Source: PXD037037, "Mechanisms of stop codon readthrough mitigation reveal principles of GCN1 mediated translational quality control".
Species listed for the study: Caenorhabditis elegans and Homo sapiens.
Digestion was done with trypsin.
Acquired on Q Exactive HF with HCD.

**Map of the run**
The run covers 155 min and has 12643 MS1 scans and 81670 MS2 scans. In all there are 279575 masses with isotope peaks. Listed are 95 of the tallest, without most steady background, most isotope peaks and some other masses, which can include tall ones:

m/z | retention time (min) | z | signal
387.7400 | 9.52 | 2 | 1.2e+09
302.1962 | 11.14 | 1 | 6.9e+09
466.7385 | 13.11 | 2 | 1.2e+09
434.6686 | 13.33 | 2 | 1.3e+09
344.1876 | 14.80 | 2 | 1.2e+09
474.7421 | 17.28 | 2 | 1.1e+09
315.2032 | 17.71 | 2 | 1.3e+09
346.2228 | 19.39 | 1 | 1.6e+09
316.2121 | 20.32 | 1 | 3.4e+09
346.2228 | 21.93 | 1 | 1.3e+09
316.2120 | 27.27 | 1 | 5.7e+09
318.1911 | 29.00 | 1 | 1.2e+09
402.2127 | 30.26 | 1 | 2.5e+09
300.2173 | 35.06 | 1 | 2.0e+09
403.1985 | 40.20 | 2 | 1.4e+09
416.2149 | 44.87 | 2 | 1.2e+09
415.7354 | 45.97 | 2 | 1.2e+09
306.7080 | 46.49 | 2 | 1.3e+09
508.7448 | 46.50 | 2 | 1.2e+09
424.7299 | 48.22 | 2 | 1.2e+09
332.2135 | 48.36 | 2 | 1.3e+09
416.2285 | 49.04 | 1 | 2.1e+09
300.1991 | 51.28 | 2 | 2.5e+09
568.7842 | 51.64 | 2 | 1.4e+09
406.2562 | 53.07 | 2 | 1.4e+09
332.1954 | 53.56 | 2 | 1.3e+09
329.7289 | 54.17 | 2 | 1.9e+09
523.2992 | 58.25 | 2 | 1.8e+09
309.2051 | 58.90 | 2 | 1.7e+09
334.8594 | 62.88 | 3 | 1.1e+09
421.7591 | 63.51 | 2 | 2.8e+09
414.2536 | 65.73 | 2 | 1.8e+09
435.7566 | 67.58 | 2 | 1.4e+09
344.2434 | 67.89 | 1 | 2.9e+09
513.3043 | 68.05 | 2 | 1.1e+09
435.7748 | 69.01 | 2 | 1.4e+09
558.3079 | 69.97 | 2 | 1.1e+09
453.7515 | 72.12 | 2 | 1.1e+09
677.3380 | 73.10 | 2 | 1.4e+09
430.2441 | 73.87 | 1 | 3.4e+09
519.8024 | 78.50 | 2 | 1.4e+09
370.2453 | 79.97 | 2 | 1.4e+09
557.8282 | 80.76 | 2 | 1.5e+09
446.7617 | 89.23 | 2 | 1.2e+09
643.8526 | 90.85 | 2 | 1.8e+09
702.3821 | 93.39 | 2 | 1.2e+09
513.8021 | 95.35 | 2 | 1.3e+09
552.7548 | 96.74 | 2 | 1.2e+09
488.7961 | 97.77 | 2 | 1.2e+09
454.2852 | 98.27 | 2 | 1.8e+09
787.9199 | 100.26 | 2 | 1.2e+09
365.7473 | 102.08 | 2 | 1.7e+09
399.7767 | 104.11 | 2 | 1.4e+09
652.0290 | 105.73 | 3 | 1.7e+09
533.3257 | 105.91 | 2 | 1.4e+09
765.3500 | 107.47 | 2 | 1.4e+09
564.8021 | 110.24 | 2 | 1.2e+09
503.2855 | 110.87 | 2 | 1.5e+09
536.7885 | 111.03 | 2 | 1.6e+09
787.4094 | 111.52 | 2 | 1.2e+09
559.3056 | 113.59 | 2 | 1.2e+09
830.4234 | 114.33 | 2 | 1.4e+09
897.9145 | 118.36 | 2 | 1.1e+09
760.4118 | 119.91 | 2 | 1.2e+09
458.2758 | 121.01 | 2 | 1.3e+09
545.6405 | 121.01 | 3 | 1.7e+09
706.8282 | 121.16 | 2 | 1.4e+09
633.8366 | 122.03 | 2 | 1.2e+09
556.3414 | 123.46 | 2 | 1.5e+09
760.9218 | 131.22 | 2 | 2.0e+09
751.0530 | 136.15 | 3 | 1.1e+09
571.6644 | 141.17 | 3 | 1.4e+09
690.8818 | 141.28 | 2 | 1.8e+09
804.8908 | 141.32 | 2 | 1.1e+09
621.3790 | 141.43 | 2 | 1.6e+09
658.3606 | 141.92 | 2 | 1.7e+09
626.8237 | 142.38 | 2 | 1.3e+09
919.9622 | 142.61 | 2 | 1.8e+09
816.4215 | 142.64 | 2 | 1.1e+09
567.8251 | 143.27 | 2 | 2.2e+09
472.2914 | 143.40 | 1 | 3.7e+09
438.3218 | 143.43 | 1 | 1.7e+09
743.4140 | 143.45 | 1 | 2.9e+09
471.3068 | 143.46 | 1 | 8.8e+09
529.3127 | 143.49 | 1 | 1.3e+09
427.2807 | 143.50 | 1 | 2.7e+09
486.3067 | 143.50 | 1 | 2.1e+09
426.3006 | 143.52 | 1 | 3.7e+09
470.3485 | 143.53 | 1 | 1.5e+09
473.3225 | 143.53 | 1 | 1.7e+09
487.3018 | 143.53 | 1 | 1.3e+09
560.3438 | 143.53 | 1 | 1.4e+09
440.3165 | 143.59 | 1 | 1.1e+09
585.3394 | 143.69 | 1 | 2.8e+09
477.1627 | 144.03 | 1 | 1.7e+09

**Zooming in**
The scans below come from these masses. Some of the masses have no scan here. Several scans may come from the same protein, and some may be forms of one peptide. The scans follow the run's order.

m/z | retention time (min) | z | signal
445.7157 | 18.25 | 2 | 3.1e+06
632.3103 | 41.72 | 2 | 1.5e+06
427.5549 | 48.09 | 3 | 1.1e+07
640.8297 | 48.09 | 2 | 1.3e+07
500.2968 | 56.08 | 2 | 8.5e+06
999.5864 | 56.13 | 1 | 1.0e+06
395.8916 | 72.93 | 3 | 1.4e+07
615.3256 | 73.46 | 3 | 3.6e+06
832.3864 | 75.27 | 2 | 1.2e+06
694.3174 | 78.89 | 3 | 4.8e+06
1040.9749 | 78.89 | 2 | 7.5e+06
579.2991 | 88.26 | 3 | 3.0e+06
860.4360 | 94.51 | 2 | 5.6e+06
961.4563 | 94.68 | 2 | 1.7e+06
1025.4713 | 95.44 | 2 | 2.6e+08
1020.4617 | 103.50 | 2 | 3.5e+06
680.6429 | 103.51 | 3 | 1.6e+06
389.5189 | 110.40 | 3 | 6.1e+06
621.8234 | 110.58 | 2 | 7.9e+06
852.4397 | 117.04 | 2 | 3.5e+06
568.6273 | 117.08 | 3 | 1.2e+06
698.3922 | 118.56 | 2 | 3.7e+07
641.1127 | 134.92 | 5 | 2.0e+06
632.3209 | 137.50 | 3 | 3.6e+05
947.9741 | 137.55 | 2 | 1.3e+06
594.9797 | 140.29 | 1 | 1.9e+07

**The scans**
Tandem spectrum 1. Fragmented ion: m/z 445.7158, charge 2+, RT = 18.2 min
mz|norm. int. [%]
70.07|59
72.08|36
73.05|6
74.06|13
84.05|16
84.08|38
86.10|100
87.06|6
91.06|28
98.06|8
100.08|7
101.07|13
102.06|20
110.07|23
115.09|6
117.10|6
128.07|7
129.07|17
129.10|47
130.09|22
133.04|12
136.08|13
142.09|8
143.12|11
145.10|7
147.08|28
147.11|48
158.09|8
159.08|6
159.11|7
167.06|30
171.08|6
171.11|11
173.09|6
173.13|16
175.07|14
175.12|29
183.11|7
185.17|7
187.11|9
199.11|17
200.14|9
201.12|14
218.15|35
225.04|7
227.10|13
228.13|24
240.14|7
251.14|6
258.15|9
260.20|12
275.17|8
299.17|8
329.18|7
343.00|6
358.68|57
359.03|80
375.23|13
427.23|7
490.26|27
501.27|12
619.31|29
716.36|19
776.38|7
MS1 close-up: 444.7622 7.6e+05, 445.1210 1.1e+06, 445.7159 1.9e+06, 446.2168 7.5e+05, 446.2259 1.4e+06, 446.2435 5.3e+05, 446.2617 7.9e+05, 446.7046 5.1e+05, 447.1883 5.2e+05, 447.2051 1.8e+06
Putative IDs:
- SSPEDVTR | 0.99
Fragment annotation: 70.07 imm P; 358.68 y6++; 72.08 imm V; 619.31 y5; 175.12 y1; 147.08 a2; 490.26 y4; 102.06 imm E; 716.36 y6; 84.05 imm E-H2O; 175.07 b2; 74.06 imm T; 375.23 y3; 158.09 y1-NH3

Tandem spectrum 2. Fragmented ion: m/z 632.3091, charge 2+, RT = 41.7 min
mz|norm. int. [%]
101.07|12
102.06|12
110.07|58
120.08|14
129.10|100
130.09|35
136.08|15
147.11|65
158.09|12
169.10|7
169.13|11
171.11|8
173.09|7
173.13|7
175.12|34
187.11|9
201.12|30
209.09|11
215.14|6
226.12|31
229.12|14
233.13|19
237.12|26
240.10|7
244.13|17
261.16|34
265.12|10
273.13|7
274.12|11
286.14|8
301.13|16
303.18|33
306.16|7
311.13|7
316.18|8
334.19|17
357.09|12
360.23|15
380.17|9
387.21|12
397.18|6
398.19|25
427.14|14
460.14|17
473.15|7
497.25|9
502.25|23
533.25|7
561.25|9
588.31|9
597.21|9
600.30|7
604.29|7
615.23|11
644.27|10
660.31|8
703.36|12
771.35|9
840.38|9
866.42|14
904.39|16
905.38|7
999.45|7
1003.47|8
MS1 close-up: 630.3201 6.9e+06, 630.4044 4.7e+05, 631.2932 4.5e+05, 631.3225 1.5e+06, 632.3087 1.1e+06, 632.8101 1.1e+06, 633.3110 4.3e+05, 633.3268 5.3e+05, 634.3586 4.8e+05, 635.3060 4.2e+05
Putative IDs:
- M(ox)LHYVEDVNK | 0.99
Fragment annotation: 129.10 y1-H2O; 147.11 y1; 110.07 imm H; 130.09 y1-NH3; 261.16 y2; 398.19 b3; 502.25 y8++; 233.13 a2; 334.19 b3-CH4SO; 244.13 y2-NH3; 904.39 b7; 360.23 y3; 136.08 imm Y; 866.42 y7; 102.06 imm E; 703.36 y6; 497.25 b4-CH4SO; 380.17 b3-H2O; 561.25 b4; 771.35 b6-H2O; 1003.47 b8; 660.31 b5; 600.30 precursor-CH4SO++; 533.25 a4; 604.29 y5

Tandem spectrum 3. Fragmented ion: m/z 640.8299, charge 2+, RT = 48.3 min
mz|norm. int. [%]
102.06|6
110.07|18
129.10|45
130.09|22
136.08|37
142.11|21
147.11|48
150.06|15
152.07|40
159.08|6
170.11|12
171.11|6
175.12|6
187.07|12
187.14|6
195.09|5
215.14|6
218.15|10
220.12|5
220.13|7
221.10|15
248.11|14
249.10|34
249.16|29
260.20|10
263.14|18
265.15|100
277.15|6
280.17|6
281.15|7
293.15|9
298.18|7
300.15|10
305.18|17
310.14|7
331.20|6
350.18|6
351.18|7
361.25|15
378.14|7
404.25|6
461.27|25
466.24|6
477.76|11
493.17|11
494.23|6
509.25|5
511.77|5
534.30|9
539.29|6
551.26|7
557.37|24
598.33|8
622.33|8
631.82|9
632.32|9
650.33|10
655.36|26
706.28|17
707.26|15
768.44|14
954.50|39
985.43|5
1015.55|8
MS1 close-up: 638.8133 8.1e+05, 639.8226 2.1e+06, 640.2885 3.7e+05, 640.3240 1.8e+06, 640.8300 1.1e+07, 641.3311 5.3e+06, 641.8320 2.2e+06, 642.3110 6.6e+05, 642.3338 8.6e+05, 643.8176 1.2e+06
Putative IDs:
- QHEDVDPVTIK | 0.99
Fragment annotation: 147.11 y1; 129.10 y1-H2O; 249.10 b2-NH3; 557.37 y5; 130.09 y1-NH3; 110.07 imm H; 706.28 b6-H2O; 707.26 b6-NH3; 361.25 y3; 248.11 b2-H2O; 493.17 b4-NH3; 260.20 y2; 632.32 precursor-NH3++; 631.82 precursor-H2O++; 298.18 int PVT; 378.14 b3-NH3; 102.06 imm E; 280.17 int PVT-H2O

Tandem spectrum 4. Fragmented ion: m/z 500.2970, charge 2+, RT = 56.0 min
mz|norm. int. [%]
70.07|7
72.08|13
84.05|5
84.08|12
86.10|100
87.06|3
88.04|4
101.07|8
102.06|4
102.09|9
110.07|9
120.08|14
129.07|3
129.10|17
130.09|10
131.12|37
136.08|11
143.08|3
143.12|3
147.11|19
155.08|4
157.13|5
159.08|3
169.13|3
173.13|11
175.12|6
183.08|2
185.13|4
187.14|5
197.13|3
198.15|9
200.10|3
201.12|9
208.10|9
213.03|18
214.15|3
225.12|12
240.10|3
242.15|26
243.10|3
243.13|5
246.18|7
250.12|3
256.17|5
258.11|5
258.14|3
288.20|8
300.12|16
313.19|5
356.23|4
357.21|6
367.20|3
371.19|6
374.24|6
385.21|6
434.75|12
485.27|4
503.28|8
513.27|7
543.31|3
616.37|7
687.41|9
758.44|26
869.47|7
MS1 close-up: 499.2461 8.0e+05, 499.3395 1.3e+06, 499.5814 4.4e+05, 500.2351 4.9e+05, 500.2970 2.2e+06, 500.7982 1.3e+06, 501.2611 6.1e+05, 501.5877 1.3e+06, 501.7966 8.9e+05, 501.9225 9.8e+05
Putative IDs:
- LQAALEQVK | 0.99
Fragment annotation: 86.10 imm L/I; 242.15 b2; 758.44 y7; 147.11 y1; 129.10 y1-H2O; 72.08 imm V; 225.12 b2-NH3; 434.75 y8-H2O++; 84.08 imm K-NH3; 130.09 y1-NH3; 687.41 y6; 101.07 imm Q; 503.28 y4; 869.47 y8-NH3; 616.37 y5; 246.18 y2; 357.21 y3-NH3; 374.24 y3; 371.19 int LEQ; 385.21 int AALE; 313.19 b3; 157.13 int AL-CO; 258.11 int EQ; 84.05 imm E-H2O; 256.17 int AAL; 243.13 int LE; 485.27 y4-H2O; 356.23 y3-H2O; 102.06 imm E; 185.13 int AL; 214.15 a2; 367.20 b4-NH3; 240.10 int EQ-H2O; 200.10 int QA; 143.08 int AA

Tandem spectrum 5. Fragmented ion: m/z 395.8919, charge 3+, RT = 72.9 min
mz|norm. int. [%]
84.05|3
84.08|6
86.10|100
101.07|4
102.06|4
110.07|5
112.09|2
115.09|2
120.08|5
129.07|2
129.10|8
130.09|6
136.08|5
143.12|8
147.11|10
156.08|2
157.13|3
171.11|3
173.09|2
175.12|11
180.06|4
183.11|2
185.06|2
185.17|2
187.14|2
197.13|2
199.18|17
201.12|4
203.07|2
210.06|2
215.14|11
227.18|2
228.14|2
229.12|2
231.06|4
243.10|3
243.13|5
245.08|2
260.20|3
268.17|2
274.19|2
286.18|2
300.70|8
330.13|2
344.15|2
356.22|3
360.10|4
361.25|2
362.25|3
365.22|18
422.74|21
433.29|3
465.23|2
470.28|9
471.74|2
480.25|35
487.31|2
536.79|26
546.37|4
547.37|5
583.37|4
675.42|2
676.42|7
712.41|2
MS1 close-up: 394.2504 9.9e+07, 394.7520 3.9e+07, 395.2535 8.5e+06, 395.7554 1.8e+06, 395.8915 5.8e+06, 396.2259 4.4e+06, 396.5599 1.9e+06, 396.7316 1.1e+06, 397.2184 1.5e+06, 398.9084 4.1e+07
Putative IDs:
- LLDDEIGRVR | 0.99
Fragment annotation: 86.10 imm L/I; 480.25 y8++; 536.79 y9++; 422.74 y7++; 365.22 y6++; 199.18 a2; 215.14 int EI-CO; 175.12 y1; 470.28 y4-NH3; 300.70 y5++; 143.12 int IG-CO; 243.13 int EI; 102.06 imm E; 360.10 int DDE; 231.06 int DD; 583.37 y5-NH3; 201.12 int LD-CO; 84.05 imm E-H2O; 356.22 y6-H2O++; 171.11 int IG; 471.74 y8-NH3++; 274.19 y2; 203.07 int DD-CO; 227.18 b2; 487.31 y4; 344.15 int LDD; 245.08 int DE; 712.41 y6-NH3; 112.09 imm R-NH3; 229.12 int LD

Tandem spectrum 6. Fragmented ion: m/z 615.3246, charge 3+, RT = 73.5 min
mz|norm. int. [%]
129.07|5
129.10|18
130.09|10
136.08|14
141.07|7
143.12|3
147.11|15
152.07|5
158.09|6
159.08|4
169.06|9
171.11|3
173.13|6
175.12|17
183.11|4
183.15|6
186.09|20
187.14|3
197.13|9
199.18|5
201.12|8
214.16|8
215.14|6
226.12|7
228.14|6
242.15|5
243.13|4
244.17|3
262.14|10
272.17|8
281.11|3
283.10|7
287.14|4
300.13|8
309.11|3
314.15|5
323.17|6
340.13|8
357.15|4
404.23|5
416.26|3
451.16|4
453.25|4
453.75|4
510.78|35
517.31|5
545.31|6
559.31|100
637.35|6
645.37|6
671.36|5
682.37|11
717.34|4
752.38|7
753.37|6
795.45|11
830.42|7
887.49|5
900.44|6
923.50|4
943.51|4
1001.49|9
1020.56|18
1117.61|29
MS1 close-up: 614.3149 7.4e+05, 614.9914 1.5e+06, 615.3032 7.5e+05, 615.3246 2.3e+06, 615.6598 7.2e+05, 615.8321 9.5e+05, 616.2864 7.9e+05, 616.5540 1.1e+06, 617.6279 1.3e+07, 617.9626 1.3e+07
Putative IDs:
- ANNGQQLPPQLHEQLR isolated at M+1 | 0.98
Fragment annotation: 559.31 y9++; 510.78 y8++; 1117.61 y9; 186.09 b2; 1020.56 y8; 175.12 y1; 682.37 y5; 795.45 y6; 169.06 b2-NH3; 214.16 int QL-CO; 300.13 b3; 340.13 b4-NH3; 283.10 b3-NH3; 226.12 int PQ; 158.09 a2; 545.31 y4; 323.17 int PPQ; 242.15 int QL; 314.15 int GQQ; 671.36 y11-NH3++; 923.50 y7; 453.75 y7-NH3++; 357.15 b4; 453.25 y7-H2O++; 416.26 y3

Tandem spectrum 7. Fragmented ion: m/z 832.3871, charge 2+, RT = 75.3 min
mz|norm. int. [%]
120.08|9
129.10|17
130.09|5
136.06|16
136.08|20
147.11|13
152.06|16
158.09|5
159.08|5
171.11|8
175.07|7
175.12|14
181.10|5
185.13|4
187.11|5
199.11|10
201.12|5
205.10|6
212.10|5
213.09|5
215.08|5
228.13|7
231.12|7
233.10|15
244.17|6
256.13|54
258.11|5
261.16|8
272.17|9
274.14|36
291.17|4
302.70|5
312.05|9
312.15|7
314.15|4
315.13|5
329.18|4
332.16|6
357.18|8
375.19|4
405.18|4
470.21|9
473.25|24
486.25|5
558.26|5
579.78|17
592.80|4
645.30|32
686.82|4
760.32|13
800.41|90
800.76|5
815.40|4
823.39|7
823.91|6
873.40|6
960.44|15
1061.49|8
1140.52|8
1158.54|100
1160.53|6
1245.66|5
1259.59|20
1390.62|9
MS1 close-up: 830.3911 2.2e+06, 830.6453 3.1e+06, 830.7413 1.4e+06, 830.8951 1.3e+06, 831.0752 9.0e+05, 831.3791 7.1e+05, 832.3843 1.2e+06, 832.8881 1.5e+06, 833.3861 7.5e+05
Putative IDs:
- SSVMTPTSLDGDNSPR | 0.99
Fragment annotation: 1158.54 y11; 256.13 b3-H2O; 274.14 b3; 645.30 y6; 473.25 y4; 1259.59 y12; 579.78 y11++; 960.44 y9; 233.10 int MT; 175.12 y1; 760.32 y7; 199.11 int TP; 272.17 y2; 1390.62 y13; 1140.52 y11-H2O; 171.11 int TP-CO; 1061.49 y10; 231.12 int VM; 823.39 precursor-H2O++; 175.07 b2; 873.40 y8; 205.10 int MT-CO; 332.16 int VMT; 215.08 int MT-H2O; 181.10 int TP-H2O; 201.12 int SL; 187.11 int SV; 158.09 y1-NH3; 405.18 b4; 314.15 int VMT-H2O; 686.82 y13-H2O++

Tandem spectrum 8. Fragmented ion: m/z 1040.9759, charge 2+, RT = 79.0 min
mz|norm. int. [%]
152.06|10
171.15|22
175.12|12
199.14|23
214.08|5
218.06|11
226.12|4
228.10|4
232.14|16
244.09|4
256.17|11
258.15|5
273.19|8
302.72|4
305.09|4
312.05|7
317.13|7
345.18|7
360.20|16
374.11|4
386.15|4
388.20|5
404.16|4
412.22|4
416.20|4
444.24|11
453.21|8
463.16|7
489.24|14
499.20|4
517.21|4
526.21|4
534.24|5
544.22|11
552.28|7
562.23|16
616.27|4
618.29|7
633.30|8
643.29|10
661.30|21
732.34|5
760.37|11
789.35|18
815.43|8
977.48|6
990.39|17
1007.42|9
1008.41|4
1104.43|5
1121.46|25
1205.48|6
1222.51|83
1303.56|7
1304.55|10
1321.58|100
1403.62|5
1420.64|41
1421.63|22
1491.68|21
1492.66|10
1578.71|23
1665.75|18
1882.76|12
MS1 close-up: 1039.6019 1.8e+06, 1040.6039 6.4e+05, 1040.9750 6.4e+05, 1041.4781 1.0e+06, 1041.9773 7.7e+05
Putative IDs:
- VVGC(cam)SSAVVTNW(diox)GNEEQGR | 0.90
Fragment annotation: 1321.58 y11; 1222.51 y10; 1420.64 y12; 1121.46 y9; 1578.71 y14; 199.14 b2; 171.15 a2; 1491.68 y13; 661.30 b7; 789.35 y7; 1665.75 y15; 990.39 y8-NH3; 360.20 y3; 232.14 y2; 489.24 y4; 175.12 y1; 218.06 int GC(cam); 760.37 b8; 256.17 b3; 1304.55 y11-NH3; 643.29 b7-H2O; 1007.42 y8; 633.30 a7; 317.13 int VGC(cam); 1303.56 y11-H2O; 618.29 y5; 345.18 int SSAV; 1205.48 y10-NH3; 732.34 y6; 258.15 int SAV; 388.20 a4; 1403.62 y12-NH3; 1104.43 y9-NH3; 404.16 int VGC(cam)S; 305.09 int GC(cam)S; 244.09 int NE; 416.20 b4

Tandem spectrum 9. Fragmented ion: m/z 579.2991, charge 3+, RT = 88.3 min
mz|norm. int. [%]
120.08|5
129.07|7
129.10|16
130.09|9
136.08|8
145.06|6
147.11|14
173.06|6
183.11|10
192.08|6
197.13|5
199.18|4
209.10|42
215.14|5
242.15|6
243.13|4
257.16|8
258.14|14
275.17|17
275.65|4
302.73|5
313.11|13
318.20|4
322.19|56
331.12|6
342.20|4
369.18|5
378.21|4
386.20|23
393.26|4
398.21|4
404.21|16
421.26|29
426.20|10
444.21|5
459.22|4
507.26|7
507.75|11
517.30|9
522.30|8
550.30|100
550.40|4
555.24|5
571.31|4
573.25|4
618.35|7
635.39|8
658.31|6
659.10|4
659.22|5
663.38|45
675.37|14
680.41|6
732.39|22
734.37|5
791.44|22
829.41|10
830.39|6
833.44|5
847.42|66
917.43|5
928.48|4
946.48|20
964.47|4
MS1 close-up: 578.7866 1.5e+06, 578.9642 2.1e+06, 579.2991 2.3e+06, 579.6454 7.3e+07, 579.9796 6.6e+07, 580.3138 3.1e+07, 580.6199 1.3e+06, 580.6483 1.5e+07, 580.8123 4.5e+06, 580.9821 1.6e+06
Putative IDs:
- KIEEAYVMLNGPDGAK isolated at M+1 | 0.75
- another sequence or form | 0.25
Fragment annotation: 386.20 y8++; 946.48 b8-H2O; 275.17 y3; 129.10 y1-H2O; 147.11 y1; 258.14 y3-NH3; 130.09 y1-NH3; 257.16 y3-H2O; 136.08 imm Y; 658.31 y7; 833.44 b7; 734.37 b6; 571.31 b5; 964.47 b8

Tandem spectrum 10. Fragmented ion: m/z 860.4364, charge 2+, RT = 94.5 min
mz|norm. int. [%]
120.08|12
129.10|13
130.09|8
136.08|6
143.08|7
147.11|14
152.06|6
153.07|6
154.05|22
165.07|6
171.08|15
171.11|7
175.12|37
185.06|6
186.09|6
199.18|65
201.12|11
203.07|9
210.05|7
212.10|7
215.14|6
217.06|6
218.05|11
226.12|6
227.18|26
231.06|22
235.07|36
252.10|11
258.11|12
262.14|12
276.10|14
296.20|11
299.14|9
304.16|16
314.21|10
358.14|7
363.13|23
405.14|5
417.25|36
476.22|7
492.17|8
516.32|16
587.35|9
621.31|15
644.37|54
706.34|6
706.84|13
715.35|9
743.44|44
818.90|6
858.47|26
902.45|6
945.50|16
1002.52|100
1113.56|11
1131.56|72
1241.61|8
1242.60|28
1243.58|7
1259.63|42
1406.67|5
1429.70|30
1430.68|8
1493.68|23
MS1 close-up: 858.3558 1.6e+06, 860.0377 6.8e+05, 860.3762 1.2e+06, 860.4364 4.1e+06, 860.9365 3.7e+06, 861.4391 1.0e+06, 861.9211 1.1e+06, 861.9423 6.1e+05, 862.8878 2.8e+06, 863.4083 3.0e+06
Putative IDs:
- IISM(ox)QEGSDVGAVLER | 0.99
Fragment annotation: 1002.52 y10; 1131.56 y11; 199.18 a2; 644.37 y6; 743.44 y7; 1259.63 y12; 175.12 y1; 235.07 int SM(ox); 417.25 y3; 1429.70 y14-CH4SO; 1242.60 y12-NH3; 858.47 y8; 227.18 b2; 1493.68 y14; 363.13 int SM(ox)Q; 945.50 y9; 304.16 y2; 516.32 y4; 621.31 y12-H2O++; 276.10 int M(ox)Q; 258.11 int QE; 1113.56 y11-H2O; 201.12 int IS; 296.20 b3-H2O; 314.21 b3; 587.35 y5; 203.07 int SD; 492.17 int SM(ox)QE; 1241.61 y12-H2O; 476.22 int ISM(ox)Q; 171.11 int AV; 185.06 int SD-H2O; 217.06 int SM(ox)-H2O; 1406.67 y13; 405.14 int M(ox)QE

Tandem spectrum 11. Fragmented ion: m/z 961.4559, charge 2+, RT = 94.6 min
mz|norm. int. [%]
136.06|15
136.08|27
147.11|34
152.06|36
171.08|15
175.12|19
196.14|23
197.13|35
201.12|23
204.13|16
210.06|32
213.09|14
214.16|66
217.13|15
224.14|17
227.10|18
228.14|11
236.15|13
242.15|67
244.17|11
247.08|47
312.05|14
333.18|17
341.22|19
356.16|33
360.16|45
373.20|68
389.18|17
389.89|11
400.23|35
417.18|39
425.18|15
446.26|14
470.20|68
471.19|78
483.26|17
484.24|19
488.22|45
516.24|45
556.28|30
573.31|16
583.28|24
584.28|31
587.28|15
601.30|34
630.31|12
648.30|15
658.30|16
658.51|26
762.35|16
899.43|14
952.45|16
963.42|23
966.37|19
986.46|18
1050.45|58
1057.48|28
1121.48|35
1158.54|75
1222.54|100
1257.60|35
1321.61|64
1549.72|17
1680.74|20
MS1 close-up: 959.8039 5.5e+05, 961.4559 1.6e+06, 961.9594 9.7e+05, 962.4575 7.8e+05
Putative IDs:
- QLMDIVTASSNNM(ox)QPEK | 0.99
Fragment annotation: 1222.54 y11; 471.19 b4-NH3; 1158.54 y11-CH4SO; 470.20 b4-H2O; 373.20 y3; 242.15 b2; 214.16 a2; 1321.61 y12; 1050.45 y9; 247.08 int MD; 360.16 int LMD; 488.22 b4; 1257.60 b12-NH3; 1121.48 y10; 601.30 b5; 147.11 y1; 356.16 b3-NH3; 584.28 b5-NH3; 583.28 b5-H2O; 963.42 y8; 201.12 int VT; 1680.74 y15; 484.24 y4-NH3; 227.10 int PE; 483.26 y4-H2O; 1549.72 b14; 224.14 b2-H2O; 952.45 precursor-H2O++; 762.35 y6; 573.31 a5; 648.30 y5; 899.43 y8-CH4SO

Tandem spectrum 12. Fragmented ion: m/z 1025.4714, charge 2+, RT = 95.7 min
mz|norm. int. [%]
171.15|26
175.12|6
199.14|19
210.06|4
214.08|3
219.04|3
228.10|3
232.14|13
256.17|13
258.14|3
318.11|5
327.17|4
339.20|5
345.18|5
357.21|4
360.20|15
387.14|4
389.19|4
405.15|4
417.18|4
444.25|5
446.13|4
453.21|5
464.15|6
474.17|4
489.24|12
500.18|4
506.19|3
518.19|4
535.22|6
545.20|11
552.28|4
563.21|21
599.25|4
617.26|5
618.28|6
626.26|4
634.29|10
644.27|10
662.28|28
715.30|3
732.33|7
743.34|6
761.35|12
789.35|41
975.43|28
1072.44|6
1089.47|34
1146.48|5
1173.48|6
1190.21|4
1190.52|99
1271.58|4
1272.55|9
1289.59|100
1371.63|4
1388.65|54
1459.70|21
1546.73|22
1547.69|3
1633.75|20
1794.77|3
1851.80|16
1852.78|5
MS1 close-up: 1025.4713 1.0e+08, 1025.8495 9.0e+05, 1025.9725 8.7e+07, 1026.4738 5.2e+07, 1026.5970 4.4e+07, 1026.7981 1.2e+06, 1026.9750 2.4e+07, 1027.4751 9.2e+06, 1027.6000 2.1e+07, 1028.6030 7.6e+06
Putative IDs: no reliable match

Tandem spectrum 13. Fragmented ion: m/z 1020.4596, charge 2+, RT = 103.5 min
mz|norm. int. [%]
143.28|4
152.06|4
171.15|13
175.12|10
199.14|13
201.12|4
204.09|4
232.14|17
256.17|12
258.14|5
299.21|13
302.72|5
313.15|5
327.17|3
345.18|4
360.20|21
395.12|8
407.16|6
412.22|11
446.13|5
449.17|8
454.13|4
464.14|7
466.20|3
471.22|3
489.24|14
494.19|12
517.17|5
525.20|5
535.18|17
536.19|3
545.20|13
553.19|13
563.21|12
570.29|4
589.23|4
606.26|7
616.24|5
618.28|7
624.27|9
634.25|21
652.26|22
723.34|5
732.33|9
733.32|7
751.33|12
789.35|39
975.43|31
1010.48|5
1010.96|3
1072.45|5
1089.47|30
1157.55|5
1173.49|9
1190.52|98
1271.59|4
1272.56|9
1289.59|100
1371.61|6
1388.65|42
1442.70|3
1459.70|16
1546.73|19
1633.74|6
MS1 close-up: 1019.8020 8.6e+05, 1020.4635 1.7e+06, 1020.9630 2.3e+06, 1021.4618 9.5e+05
Compared with scan 8, the neutral mass is about 41.03 Da lighter. The peaks in common include scan 8's b3, y1, y2, y3, y4, y5, y6 and y7.
Putative IDs:
- VVGC(triox)SSAVVTNWGNEEQGR | 0.90
Fragment annotation: 1289.59 y11; 1190.52 y10; 1388.65 y12; 789.35 y7; 975.43 y8; 1089.47 y9; 652.26 b7; 634.25 b7-H2O; 360.20 y3; 1546.73 y14; 232.14 y2; 1459.70 y13; 489.24 y4; 199.14 b2; 171.15 a2; 751.33 b8; 563.21 b6-H2O; 494.19 b5; 256.17 b3; 175.12 y1; 1272.56 y11-NH3; 624.27 a7; 1173.49 y10-NH3; 732.33 y6; 395.12 int VGC(triox)S; 733.32 b8-H2O; 618.28 y5; 407.16 b4; 1072.45 y9-NH3; 258.14 int SAV; 723.34 a8; 345.18 int SSAV; 201.12 int VT; 466.20 a5

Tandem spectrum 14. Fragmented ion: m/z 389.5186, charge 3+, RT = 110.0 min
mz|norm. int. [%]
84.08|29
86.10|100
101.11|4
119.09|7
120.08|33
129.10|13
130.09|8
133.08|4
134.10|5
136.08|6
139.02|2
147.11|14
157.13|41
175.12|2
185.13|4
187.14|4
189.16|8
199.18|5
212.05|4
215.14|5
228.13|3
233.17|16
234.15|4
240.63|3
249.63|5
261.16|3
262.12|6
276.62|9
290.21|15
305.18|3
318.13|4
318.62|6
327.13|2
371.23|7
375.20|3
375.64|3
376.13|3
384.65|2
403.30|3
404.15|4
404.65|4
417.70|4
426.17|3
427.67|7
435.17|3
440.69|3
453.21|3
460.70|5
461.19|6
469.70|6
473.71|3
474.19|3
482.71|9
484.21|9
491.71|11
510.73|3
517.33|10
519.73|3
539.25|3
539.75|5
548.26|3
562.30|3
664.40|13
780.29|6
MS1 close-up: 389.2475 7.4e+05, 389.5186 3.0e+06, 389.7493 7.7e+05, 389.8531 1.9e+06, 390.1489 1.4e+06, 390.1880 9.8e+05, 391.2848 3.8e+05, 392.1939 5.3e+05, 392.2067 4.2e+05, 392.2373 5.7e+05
Putative IDs:
- AILTDYFASK + a calcium ion in place of two protons (+37.947 Da) (site open) | 0.90
Fragment annotation: 86.10 imm L/I; 157.13 a2; 120.08 imm F; 84.08 imm K-NH3; 147.11 y1; 129.10 y1-H2O; 491.71 y8++; 482.71 y8-H2O++; 130.09 y1-NH3; 136.08 imm Y; 215.14 int LT; 539.75 y9-NH3++; 185.13 b2; 234.15 y2; 101.11 imm K; 187.14 int LT-CO; 548.26 y9++; 426.17 y7-H2O++; 539.25 y9-H2O++; 375.64 y6-H2O++; 376.13 y6-NH3++; 435.17 y7++; 305.18 y3; 384.65 y6++

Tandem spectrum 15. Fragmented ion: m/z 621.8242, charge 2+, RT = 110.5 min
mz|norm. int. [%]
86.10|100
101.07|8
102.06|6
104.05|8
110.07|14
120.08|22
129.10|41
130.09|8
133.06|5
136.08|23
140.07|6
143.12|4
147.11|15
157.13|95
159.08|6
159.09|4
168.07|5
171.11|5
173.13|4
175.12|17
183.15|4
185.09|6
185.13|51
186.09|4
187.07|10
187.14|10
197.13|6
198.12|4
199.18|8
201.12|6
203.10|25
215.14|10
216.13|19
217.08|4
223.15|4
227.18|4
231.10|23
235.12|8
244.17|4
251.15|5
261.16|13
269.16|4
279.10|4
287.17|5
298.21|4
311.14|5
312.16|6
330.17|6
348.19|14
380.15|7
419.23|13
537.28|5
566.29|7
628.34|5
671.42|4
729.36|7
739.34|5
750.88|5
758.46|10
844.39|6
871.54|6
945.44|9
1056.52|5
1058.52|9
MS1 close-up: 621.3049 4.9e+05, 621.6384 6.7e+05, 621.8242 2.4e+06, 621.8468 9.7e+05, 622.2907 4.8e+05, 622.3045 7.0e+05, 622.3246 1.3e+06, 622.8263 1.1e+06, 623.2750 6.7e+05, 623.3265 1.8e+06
Putative IDs:
- AILTDYFASKN | 0.99
Fragment annotation: 86.10 imm L/I; 157.13 a2; 185.13 b2; 136.08 imm Y; 120.08 imm F; 216.13 int SK; 348.19 y3; 419.23 y4; 261.16 y2; 215.14 int LT; 187.14 int LT-CO; 1058.52 y9; 945.44 y8; 199.18 int IL-CO; 566.29 y5; 729.36 y6; 380.15 int TDY; 330.17 int LTD; 159.08 int AS; 312.16 int LTD-H2O; 844.39 y7; 197.13 int LT-H2O; 287.17 int ASK; 133.06 y1; 311.14 int YF; 298.21 b3; 279.10 int DY; 269.16 int ASK-H2O; 217.08 int TD; 227.18 int IL; 198.12 int SK-H2O

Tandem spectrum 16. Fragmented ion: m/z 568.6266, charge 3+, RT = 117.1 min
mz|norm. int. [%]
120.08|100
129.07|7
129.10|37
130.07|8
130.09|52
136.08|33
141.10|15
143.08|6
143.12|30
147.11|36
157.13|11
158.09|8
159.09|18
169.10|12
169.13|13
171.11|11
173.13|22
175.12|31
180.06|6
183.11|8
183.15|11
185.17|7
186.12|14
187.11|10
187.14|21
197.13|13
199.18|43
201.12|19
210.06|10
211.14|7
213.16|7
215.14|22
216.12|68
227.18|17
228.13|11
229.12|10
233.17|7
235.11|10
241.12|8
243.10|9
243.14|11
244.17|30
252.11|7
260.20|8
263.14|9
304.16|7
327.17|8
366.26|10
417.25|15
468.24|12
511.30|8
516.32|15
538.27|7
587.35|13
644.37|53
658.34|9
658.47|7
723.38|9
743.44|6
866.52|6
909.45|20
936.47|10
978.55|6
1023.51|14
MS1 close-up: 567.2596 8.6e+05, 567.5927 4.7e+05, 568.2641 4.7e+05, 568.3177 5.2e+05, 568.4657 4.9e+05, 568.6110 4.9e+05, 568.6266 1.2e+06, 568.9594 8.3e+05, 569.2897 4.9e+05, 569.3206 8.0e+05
Against scan 10, the neutral mass is about 16.00 Da lighter. The peaks in common include scan 10's b2, y1, y2, y3, y4, y5, y6 and y7.
Putative IDs:
- IISMQEGSDVGAVLER | 0.99
Fragment annotation: 644.37 y6; 199.18 a2; 175.12 y1; 227.18 b2; 516.32 y4; 417.25 y3; 587.35 y5; 158.09 y1-NH3; 304.16 y2; 743.44 y7

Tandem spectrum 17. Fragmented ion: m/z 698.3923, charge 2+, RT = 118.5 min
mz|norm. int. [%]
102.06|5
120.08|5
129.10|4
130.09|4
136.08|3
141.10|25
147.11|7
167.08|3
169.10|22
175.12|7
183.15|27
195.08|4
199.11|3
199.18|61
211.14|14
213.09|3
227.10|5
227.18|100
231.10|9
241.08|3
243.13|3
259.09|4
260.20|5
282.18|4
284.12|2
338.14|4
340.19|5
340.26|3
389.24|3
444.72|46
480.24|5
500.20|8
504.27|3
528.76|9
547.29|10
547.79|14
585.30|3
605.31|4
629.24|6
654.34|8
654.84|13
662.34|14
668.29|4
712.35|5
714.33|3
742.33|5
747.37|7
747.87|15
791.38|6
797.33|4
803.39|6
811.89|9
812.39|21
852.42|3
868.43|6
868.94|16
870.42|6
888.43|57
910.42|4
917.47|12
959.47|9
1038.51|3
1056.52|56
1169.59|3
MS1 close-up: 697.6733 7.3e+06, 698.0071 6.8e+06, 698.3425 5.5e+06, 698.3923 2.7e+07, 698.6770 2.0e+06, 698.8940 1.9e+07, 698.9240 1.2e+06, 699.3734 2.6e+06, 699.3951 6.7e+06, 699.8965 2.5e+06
Putative IDs:
- LLIPAPEGTDELK | 0.99
Fragment annotation: 227.18 b2; 199.18 a2; 888.43 y8; 1056.52 y10; 444.72 y8++; 183.15 int IP-CO; 141.10 int PA-CO; 169.10 int PA; 662.34 y6; 211.14 int IP; 959.47 y9; 528.76 y10++; 500.20 int PEGTD; 147.11 y1; 791.38 y7; 629.24 int PEGTDE; 870.42 y8-H2O; 227.10 int PE; 260.20 y2; 480.24 y9++; 102.06 imm E; 605.31 y5; 129.10 y1-H2O; 282.18 int IPA; 130.09 y1-NH3; 340.26 b3; 1038.51 y10-H2O; 243.13 int EL; 504.27 y4; 389.24 y3; 585.30 y11++; 199.11 int PE-CO; 1169.59 y11; 284.12 int PEG

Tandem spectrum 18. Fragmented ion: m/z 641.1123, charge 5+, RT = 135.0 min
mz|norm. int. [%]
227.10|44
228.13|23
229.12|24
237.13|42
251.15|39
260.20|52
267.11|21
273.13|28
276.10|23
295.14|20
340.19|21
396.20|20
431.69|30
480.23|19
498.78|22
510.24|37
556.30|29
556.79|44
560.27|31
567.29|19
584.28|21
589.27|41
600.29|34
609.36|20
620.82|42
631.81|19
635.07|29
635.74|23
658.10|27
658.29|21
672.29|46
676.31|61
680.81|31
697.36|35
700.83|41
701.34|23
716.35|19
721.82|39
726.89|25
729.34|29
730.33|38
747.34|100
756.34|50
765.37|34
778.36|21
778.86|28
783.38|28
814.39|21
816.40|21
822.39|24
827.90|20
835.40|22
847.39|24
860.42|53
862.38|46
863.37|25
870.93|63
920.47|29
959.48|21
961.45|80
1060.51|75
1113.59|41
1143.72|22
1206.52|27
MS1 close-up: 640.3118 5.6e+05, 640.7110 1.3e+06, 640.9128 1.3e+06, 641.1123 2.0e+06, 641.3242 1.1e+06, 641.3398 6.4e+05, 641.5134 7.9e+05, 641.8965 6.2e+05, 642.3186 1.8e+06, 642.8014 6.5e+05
Putative IDs:
- ANWEHLEDDLHVLVQC(cam)EDTENRVHIK isolated at M+2 | 0.90
Fragment annotation: 870.93 y14++; 260.20 y2; 756.34 y12-NH3++; 672.29 b11-NH3++; 862.38 b7-H2O; 556.79 y9++ iso1; 620.82 y10++; 700.83 y11++; 721.82 b12-NH3++; 730.33 b12++; 510.24 y12+++; 697.36 y17+++; 680.81 b11++; 431.69 b7-H2O++; 556.30 y9++; 920.47 y15++; 778.86 b13-NH3++ iso1; 1206.52 b10-NH3; 863.37 b7-NH3; 498.78 y8++; 814.39 y13++; 778.36 b13-NH3++; 827.90 b14-NH3++

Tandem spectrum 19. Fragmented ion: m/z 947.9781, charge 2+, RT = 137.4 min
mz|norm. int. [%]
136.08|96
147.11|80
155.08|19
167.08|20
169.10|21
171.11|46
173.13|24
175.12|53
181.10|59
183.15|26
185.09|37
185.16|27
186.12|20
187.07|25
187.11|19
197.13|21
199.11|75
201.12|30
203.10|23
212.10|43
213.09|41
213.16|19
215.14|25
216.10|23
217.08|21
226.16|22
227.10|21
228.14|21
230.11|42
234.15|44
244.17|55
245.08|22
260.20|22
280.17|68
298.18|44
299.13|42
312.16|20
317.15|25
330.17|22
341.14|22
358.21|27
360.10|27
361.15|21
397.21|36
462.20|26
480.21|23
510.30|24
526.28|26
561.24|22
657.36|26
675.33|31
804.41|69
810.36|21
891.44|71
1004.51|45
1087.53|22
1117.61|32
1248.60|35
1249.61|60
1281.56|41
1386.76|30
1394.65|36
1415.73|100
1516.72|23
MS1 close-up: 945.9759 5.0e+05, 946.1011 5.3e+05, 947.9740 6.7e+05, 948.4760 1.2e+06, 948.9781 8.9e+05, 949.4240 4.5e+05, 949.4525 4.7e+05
Putative IDs:
- YSQTPNSLLSPAMFNPK | 0.90
Fragment annotation: 1415.73 y13; 136.08 imm Y; 147.11 y1; 891.44 y8; 804.41 y7; 280.17 int LSP-H2O; 244.17 y2; 1004.51 b9; 298.18 int LSP; 299.13 int PNS; 1117.61 y10; 358.21 y3; 462.20 b4-H2O; 317.15 int SQT; 480.21 b4; 226.16 y2-H2O; 361.15 b3-H2O

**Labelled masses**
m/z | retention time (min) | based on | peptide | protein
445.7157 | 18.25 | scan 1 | SSPEDVTR | eps-8
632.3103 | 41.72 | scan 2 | M(ox)LHYVEDVNK | eif-3.F
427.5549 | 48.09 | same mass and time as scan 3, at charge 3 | QHEDVDPVTIK | argk-1
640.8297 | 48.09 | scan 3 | QHEDVDPVTIK | argk-1
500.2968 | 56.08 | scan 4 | LQAALEQVK | gld-1
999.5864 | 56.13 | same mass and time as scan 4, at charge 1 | LQAALEQVK | gld-1
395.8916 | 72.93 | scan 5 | LLDDEIGRVR | gld-1
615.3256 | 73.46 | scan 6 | ANNGQQLPPQLHEQLR isolated at M+1 | ifet-1
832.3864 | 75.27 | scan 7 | SSVMTPTSLDGDNSPR | gld-1
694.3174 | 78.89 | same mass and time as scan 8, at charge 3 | VVGC(cam)SSAVVTNW(diox)GNEEQGR | rps-12
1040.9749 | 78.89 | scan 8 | VVGC(cam)SSAVVTNW(diox)GNEEQGR | rps-12
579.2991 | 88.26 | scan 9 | KIEEAYVMLNGPDGAK isolated at M+1 (uncertain) | argk-1, if the peptide is right
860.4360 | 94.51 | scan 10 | IISM(ox)QEGSDVGAVLER | argk-1
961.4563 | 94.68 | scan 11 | QLMDIVTASSNNM(ox)QPEK | eif-3.F
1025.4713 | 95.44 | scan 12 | unknown | -
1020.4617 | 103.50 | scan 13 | VVGC(triox)SSAVVTNWGNEEQGR | rps-12
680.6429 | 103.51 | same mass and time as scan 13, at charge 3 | VVGC(triox)SSAVVTNWGNEEQGR | rps-12
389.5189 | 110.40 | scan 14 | AILTDYFASK plus a calcium ion in place of two protons (+37.947 Da), site not determined | rps-12
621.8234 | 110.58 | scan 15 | AILTDYFASKN | rps-12
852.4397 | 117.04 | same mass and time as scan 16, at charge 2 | IISMQEGSDVGAVLER | argk-1
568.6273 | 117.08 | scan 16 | IISMQEGSDVGAVLER | argk-1
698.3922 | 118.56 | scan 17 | LLIPAPEGTDELK | gld-1
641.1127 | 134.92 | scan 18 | ANWEHLEDDLHVLVQC(cam)EDTENRVHIK isolated at M+2 | gld-1
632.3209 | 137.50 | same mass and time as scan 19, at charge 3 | YSQTPNSLLSPAMFNPK | gld-1
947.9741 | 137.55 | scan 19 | YSQTPNSLLSPAMFNPK | gld-1
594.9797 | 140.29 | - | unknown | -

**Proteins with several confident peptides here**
- Scans 2 and 11: 2 peptides of Eukaryotic translation initiation factor 3 subunit F (eif-3.F, Q18967). These scans cover residues 221-230 and 243-259 of its 294 residues.
- Scans 3, 10 and 16: 2 peptides of arginine kinase (argk-1, O45518). These scans cover residues 10-20 and 246-261 of its 372 residues. Scan 9 may belong here too.
- Scans 4, 5, 7, 17, 18 and 19: 6 peptides of Female germline-specific tumor suppressor gld-1 (gld-1, Q17339). These scans cover residues 26-41, 91-107, 173-182, 265-299 and 301-313 of its 463 residues.
- Scans 8, 13, 14 and 15: 3 peptides of Small ribosomal subunit protein eS12 (rps-12, P49196). These scans cover residues 111-140 of its 140 residues.